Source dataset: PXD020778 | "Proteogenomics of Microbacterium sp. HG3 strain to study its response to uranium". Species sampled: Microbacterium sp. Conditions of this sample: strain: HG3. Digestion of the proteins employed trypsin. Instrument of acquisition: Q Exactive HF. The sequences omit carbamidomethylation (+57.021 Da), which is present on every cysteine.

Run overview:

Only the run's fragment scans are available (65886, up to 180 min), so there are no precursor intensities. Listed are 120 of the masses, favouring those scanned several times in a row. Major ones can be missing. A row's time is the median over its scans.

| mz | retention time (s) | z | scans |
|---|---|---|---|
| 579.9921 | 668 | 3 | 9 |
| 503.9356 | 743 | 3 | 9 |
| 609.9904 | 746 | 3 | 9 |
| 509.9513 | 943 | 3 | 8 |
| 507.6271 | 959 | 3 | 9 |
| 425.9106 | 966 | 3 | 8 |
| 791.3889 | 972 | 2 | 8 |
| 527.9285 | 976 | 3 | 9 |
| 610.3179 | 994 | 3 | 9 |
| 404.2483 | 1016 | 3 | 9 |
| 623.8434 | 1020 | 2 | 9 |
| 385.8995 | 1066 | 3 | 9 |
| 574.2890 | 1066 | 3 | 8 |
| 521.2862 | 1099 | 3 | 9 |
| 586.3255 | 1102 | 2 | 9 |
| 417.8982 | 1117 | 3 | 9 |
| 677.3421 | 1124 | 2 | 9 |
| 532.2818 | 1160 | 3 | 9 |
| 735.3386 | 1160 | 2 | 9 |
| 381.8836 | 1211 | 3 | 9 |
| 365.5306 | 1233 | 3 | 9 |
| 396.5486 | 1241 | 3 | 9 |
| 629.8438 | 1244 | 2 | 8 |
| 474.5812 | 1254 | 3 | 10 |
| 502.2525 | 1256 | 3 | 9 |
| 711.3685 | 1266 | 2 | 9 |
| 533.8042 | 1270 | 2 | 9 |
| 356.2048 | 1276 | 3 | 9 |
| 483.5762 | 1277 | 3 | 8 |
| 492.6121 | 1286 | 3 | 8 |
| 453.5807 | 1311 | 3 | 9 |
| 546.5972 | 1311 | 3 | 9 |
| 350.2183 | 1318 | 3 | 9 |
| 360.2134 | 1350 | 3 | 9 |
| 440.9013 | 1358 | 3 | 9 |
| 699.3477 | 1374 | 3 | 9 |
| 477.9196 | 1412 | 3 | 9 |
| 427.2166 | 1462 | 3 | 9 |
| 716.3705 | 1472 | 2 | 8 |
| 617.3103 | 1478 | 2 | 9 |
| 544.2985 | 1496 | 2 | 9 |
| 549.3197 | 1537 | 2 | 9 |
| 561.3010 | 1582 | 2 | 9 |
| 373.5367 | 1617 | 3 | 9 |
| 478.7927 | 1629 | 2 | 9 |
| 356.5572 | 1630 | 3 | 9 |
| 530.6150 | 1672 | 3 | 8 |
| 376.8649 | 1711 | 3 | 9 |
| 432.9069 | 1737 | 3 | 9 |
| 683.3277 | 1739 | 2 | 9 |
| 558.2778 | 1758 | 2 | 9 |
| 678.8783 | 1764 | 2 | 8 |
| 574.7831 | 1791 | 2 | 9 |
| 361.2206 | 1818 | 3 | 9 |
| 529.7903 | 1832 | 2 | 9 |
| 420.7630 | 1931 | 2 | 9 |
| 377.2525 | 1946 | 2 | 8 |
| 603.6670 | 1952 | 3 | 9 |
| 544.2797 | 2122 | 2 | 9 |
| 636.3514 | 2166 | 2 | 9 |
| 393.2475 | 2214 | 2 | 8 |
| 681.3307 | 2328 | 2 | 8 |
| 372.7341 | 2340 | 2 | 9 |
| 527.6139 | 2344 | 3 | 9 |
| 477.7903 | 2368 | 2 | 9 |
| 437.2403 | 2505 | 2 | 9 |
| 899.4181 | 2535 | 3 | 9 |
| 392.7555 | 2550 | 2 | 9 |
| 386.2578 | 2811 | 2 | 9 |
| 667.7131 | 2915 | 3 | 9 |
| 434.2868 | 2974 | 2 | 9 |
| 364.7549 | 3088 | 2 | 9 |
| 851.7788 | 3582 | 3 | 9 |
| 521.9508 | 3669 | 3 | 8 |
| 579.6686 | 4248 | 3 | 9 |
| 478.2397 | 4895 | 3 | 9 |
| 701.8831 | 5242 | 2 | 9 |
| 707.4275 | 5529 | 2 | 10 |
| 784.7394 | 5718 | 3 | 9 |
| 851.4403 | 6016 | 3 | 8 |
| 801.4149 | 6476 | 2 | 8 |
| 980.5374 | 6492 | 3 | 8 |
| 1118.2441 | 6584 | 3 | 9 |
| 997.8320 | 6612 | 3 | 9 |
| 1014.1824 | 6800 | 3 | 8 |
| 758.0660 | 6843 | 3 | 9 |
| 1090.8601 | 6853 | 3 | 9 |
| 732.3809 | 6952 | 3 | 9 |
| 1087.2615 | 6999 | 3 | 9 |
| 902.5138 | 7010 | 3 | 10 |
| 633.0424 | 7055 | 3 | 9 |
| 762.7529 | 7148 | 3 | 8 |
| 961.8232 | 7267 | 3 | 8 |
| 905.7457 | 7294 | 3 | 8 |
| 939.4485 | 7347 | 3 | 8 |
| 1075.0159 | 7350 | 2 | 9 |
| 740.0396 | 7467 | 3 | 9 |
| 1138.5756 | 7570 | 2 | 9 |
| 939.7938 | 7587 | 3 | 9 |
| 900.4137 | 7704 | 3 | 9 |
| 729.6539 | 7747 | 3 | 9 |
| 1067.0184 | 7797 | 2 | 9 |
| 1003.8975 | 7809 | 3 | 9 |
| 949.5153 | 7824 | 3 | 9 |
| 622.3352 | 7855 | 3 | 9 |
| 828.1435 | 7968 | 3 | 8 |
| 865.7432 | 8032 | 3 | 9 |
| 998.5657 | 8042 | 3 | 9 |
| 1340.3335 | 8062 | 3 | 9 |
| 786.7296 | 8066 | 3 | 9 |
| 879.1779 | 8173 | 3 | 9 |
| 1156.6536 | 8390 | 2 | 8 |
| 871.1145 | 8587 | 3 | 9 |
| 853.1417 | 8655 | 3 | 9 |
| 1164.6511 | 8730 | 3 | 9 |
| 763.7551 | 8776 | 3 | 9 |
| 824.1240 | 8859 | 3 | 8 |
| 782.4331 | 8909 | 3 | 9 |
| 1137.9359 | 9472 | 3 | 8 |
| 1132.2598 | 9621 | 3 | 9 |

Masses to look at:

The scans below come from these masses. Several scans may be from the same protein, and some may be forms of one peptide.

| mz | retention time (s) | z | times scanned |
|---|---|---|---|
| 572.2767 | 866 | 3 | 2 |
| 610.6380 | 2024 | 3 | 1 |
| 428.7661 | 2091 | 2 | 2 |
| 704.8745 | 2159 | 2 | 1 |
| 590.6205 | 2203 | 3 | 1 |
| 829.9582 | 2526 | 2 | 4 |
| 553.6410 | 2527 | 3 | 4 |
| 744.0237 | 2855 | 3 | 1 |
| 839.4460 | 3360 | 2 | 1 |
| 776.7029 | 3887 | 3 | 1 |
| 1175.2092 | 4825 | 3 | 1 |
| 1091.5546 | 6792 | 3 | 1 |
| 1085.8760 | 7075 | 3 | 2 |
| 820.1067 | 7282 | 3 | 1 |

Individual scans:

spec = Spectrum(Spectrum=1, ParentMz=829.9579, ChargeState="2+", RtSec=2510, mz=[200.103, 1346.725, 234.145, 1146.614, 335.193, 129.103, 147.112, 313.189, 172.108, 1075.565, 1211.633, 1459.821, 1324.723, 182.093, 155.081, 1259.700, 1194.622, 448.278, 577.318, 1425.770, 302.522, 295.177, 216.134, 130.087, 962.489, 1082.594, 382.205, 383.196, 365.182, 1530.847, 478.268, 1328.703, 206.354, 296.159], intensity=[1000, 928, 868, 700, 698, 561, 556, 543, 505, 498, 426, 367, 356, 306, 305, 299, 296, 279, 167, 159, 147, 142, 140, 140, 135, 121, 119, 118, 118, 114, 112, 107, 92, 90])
Plausible peptides:
#1 QAISLAINRDEITSK [0.99]
Peak identities:
200.103	b(2)
1346.725	y(12)
234.145	y(2)
1146.614	y(10)
335.193	y(3)
129.103	y(1)-H2O
147.112	y(1)
313.189	b(3)
172.108	a(2)
1075.565	y(9)
1211.633	b(11)
1459.821	y(13)
1324.723	b(12)
182.093	b(2)-H2O
1259.700	y(11)
1194.622	b(11)-NH3
448.278	y(4)
577.318	y(5)
1425.770	b(13)
295.177	b(3)-H2O
216.134	y(2)-H2O
130.087	y(1)-NH3
962.489	y(8)
1082.594	b(10)
382.205	b(4)-H2O
383.196	b(4)-NH3
1530.847	y(14)
1328.703	y(12)-H2O
296.159	b(3)-NH3

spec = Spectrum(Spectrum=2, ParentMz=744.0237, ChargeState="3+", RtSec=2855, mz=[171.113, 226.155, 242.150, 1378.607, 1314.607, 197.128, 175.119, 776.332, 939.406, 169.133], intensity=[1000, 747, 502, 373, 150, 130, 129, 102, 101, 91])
Plausible peptides:
#1 GLAAGGAEPKPVQDYGFM(ox)YSR [0.90]
Peak identities:
171.113	b(2)
226.155	internal-PK
242.150	b(3)
1378.607	y(11)
1314.607	y(11)-CH4SO
197.128	internal-PV
175.119	y(1)
776.332	y(6)
939.406	y(7)
169.133	internal-PV-CO

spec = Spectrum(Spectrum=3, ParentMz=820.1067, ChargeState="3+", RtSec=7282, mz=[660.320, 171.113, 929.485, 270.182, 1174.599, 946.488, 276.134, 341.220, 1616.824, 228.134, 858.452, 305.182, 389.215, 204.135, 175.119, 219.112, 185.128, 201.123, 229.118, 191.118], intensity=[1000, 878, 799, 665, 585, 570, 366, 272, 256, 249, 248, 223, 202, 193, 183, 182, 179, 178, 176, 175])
Plausible peptides:
#1 IGVAFQLLDDVIDLSAKPEETGK [0.90]
Source protein: Polyprenyl synthetase family protein (F6W70_02825, A0AAD3X3J1, Microbacterium maritypicum)
Peak identities:
660.320	y(6)
171.113	b(2)
270.182	b(3)
1174.599	y(11)
946.488	y(9)
276.134	internal-FQ
341.220	b(4)
228.134	internal-GVA
305.182	y(3)
204.135	y(2)
219.112	internal-AF
201.123	internal-LS
229.118	internal-LD
191.118	internal-AF-CO

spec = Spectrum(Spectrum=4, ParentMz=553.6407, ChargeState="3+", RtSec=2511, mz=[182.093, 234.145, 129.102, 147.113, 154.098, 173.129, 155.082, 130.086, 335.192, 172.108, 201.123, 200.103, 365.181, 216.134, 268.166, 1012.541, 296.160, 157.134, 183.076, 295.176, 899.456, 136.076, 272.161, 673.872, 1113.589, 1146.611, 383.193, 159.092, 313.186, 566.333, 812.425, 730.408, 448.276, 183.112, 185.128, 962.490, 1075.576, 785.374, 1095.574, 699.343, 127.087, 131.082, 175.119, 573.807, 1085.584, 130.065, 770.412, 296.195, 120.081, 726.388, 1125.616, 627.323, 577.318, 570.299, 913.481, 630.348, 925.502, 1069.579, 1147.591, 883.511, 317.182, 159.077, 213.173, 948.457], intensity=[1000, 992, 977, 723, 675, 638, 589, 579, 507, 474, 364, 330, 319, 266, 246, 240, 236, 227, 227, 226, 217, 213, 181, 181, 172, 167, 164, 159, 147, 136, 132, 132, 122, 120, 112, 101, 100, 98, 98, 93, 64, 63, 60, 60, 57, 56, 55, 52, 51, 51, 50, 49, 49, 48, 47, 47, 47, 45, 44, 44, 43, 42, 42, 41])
Same neutral mass as scan 1, at another charge and at about the same time. The peaks in common include scan 1's y(1), y(2), y(3), y(4), y(5), y(8), y(9) and y(10).
Plausible peptides:
#1 QAISLAINRDEITSK [0.99]
Peak identities:
182.093	b(2)-H2O
234.145	y(2)
129.102	y(1)-H2O
147.113	y(1)
173.129	internal-IS-CO
130.086	y(1)-NH3
335.192	y(3)
172.108	a(2)
201.123	internal-IS
200.103	b(2)
216.134	y(2)-H2O
296.160	b(3)-NH3
157.134	internal-AI-CO
183.076	b(2)-NH3
295.176	b(3)-H2O
272.161	internal-AIS
673.872	y(12)²⁺
1146.611	y(10)
383.193	b(4)-NH3
159.092	y(3)-H2O²⁺
313.186	b(3)
566.333	b(6)-H2O
730.408	y(13)²⁺
448.276	y(4)
183.112	internal-IS-H2O
185.128	internal-AI
962.490	y(8)
1075.576	y(9)
573.807	y(10)²⁺
577.318	y(5)
630.348	y(11)²⁺
317.182	y(3)-H2O

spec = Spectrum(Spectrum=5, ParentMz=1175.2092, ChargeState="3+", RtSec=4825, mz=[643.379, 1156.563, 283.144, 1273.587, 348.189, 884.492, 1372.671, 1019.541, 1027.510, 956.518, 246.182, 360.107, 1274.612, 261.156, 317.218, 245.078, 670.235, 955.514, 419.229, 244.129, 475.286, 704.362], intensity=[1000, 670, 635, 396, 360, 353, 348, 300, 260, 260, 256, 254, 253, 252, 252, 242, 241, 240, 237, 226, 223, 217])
Plausible peptides:
#1 FYDEDKGFGFIASDDGQDVFLHASAM(ox)PAGTAVK isolated at M+1 [0.55]
#2 FYDEDKGFGFIASDDGQ(deam)DVFLHASAM(ox)PAGTAVK [0.05]
#3 something else [0.40]
Deamidation and a 13C precursor both add about 1 Da.
Peak identities (first sequence):
643.379	y(7)
1156.563	y(12)
283.144	a(2)
956.518	y(11)-CH4SO+i
246.182	y(2)
360.107	internal-DED
317.218	y(3)
245.078	internal-DE
670.235	b(5)
955.514	y(11)-CH4SO
419.229	internal-FIAS
244.129	internal-DK
475.286	y(5)

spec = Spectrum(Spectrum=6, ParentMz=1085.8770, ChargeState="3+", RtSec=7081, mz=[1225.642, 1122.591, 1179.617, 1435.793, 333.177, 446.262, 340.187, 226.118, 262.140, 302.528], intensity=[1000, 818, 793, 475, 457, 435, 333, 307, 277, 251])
Plausible peptides:
#1 LVLGQMHETLGPQEGDDPIEFYIQVLADK [0.90]
Source protein: Polyprenyl synthetase family protein (F6W70_02825, A0AAD3X3J1, Microbacterium maritypicum)
Peak identities:
1225.642	y(10)
1122.591	b(10)
1179.617	b(11)
1435.793	y(12)
333.177	y(3)
446.262	y(4)
340.187	internal-PIE
226.118	internal-PQ
262.140	y(2)

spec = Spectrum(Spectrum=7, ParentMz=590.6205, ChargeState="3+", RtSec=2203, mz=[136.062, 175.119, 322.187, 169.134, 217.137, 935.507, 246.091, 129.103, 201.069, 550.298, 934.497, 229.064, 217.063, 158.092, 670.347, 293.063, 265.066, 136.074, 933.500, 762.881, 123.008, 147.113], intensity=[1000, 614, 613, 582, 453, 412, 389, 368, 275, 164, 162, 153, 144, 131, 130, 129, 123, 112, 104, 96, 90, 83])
Plausible peptides:
#1 MNATTERDTSIVEFR [0.90]
Peak identities:
175.119	y(1)
322.187	y(2)
246.091	b(2)
550.298	y(4)
229.064	b(2)-NH3
158.092	y(1)-NH3
762.881	y(13)²⁺

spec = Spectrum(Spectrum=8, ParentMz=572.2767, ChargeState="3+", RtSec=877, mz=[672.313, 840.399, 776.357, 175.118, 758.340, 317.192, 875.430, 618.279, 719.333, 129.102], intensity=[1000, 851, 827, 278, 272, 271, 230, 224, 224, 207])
Plausible peptides:
#1 TMRPADPAVGTADDAAR [0.90]
Peak identities:
672.313	b(6)
840.399	b(8)
776.357	y(8)
175.118	y(1)
758.340	y(8)-H2O
317.192	y(3)
875.430	y(9)
618.279	y(6)
719.333	y(7)

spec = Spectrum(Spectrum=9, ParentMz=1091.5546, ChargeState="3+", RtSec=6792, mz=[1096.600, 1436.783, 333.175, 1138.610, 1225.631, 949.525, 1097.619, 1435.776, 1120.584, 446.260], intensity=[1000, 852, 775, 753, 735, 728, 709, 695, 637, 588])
Plausible peptides:
#1 LVLGQM(ox)HETLGPQEGDDPIEFYIQVLADK isolated at M+1 [0.80]
#2 something else [0.20]
Source protein: Polyprenyl synthetase family protein (F6W70_02825, A0AAD3X3J1, Microbacterium maritypicum), if the peptide is right
Peak identities:
1096.600	y(9)
1436.783	y(12)+i
333.175	y(3)
1138.610	b(10)
1225.631	y(10)
949.525	y(8)
1435.776	y(12)
1120.584	b(10)-H2O
446.260	y(4)

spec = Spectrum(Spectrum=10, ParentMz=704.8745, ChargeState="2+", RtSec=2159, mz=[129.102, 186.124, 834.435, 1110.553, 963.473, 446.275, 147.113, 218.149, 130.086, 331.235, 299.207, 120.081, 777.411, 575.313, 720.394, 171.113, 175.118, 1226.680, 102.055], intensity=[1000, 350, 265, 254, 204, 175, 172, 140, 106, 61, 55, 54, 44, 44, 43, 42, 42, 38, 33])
Plausible peptides:
#1 LGKFEGGPYELAK [0.99]
Peak identities:
129.102	y(1)-H2O
186.124	internal-GK
834.435	y(8)
1110.553	y(10)
963.473	y(9)
446.275	b(4)
147.113	y(1)
218.149	y(2)
130.086	y(1)-NH3
331.235	y(3)
299.207	b(3)
120.081	immonium F
777.411	y(7)
575.313	b(5)
720.394	y(6)
171.113	b(2)
102.055	immonium E

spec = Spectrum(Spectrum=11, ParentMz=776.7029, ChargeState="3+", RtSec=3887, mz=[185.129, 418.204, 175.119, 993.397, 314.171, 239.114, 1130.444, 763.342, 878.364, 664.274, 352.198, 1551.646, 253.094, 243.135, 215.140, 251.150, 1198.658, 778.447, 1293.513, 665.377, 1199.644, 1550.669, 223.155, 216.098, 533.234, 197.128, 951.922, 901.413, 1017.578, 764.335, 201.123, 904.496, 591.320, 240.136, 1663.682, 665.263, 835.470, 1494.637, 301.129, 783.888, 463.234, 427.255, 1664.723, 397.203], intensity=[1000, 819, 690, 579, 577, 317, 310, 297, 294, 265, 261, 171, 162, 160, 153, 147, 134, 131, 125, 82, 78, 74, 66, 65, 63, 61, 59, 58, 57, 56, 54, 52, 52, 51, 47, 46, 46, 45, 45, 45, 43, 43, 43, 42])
Plausible peptides:
#1 ALEITHLGSLYHDDVMDGADR [0.99]
Source protein: Polyprenyl synthetase family protein (F6W70_02825, A0AAD3X3J1, Microbacterium maritypicum)
Peak identities:
185.129	b(2)
418.204	y(4)
175.119	y(1)
993.397	y(9)
314.171	b(3)
239.114	internal-TH
1130.444	y(10)
763.342	y(7)
878.364	y(8)
664.274	y(6)
352.198	internal-ITH
253.094	internal-HD
243.135	internal-LE
215.140	internal-IT
251.150	internal-HL
1198.658	b(11)
778.447	b(7)
1293.513	y(11)
1550.669	y(14)
223.155	internal-HL-CO
533.234	y(5)
197.128	internal-IT-H2O
1017.578	b(10)-H2O
201.123	internal-SL
904.496	b(9)-H2O
835.470	b(8)
301.129	internal-YH
427.255	b(4)

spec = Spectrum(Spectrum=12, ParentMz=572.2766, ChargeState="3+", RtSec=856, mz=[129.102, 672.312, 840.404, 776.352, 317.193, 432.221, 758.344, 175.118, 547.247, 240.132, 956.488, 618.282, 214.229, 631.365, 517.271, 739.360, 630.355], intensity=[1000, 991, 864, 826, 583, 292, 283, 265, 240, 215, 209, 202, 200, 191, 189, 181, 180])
The same precursor as scan 8 and at about the same time. Shared peaks include that scan's b(6), b(8), y(1), y(3), y(6) and y(8).
Plausible peptides:
#1 TMRPADPAVGTADDAAR [0.99]
Peak identities:
672.312	b(6)
840.404	b(8)
776.352	y(8)
317.193	y(3)
432.221	y(4)
758.344	y(8)-H2O
175.118	y(1)
547.247	y(5)
618.282	y(6)

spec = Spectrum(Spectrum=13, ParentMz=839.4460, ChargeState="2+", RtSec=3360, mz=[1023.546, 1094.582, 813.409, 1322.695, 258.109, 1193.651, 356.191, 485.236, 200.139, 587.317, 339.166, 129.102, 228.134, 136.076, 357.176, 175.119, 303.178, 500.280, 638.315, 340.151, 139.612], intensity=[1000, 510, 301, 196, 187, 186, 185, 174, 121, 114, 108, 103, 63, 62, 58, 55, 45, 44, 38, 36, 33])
Plausible peptides:
#1 NLQEVAPLPESPVER [0.99]
Peak identities:
1023.546	y(9)
1094.582	y(10)
813.409	y(7)
1322.695	y(12)
258.109	internal-QE
1193.651	y(11)
356.191	b(3)
485.236	b(4)
200.139	a(2)
587.317	y(5)
339.166	b(3)-NH3
228.134	b(2)
357.176	internal-QEV
175.119	y(1)
500.280	y(4)
638.315	b(6)-NH3

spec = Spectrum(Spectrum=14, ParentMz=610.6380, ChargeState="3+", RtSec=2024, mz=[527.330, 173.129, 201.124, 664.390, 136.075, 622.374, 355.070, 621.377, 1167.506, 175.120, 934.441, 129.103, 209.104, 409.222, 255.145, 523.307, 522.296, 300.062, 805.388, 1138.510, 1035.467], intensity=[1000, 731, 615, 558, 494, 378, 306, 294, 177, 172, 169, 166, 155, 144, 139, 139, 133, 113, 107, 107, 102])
Plausible peptides:
#1 ERLDAGYETMHGVVPR [0.90]
Peak identities:
527.330	y(5)
664.390	y(6)
136.075	immonium Y
175.120	y(1)
934.441	b(8)
255.145	y(2)-NH3
805.388	b(7)
1035.467	b(9)

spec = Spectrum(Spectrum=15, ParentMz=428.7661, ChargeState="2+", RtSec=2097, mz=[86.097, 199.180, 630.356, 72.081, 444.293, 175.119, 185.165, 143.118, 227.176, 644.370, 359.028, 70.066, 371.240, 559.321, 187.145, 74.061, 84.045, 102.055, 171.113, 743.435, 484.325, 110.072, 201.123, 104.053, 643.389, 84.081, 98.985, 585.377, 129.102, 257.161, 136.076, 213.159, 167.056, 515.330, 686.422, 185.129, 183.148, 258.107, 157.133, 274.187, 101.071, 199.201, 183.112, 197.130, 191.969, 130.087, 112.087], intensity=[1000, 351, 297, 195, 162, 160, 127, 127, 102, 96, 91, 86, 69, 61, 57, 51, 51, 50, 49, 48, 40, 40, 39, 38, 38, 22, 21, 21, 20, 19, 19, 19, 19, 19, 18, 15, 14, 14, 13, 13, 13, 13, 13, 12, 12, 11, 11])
Plausible peptides:
#1 LLADAVVR [0.99]
Source protein: Heme chaperone HemW (MLI01_09260, A0A4Y4B2M6, Microbacterium maritypicum)
Peak identities:
86.097	immonium L/I
199.180	a(2)
630.356	y(6)
72.081	immonium V
444.293	y(4)
175.119	y(1)
143.118	internal-AV-CO
227.176	b(2)
559.321	y(5)
171.113	internal-AV
743.435	y(7)
257.161	y(2)-NH3
185.129	internal-LA
258.107	internal-ADA
157.133	internal-LA-CO
274.187	y(2)
112.087	immonium R-NH3

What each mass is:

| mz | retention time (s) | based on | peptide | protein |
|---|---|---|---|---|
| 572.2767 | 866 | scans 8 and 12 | TMRPADPAVGTADDAAR | - |
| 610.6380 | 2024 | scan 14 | ERLDAGYETMHGVVPR | - |
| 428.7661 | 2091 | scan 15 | LLADAVVR | Heme chaperone HemW (A0A4Y4B2M6) |
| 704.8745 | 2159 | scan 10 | LGKFEGGPYELAK | - |
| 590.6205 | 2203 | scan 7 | MNATTERDTSIVEFR | - |
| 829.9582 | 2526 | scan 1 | QAISLAINRDEITSK | - |
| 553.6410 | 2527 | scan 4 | QAISLAINRDEITSK | - |
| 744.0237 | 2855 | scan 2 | GLAAGGAEPKPVQDYGFM(ox)YSR | - |
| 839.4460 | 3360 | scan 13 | NLQEVAPLPESPVER | - |
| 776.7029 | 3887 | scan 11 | ALEITHLGSLYHDDVMDGADR | Polyprenyl synthetase family protein (A0AAD3X3J1) |
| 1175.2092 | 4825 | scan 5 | FYDEDKGFGFIASDDGQDVFLHASAM(ox)PAGTAVK isolated at M+1 (uncertain) | - |
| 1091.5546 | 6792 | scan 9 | LVLGQM(ox)HETLGPQEGDDPIEFYIQVLADK isolated at M+1 (uncertain) | Polyprenyl synthetase family protein (A0AAD3X3J1), if the peptide is right |
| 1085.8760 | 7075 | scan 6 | LVLGQMHETLGPQEGDDPIEFYIQVLADK | Polyprenyl synthetase family protein (A0AAD3X3J1) |
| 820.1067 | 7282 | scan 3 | IGVAFQLLDDVIDLSAKPEETGK | Polyprenyl synthetase family protein (A0AAD3X3J1) |

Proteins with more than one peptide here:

- Scans 3, 6 and 11: 3 peptides of Polyprenyl synthetase family protein (F6W70_02825, A0AAD3X3J1, Microbacterium maritypicum). These scans cover residues 97-117, 166-194 and 227-249 of its 353 residues. Scan 9 may belong here too.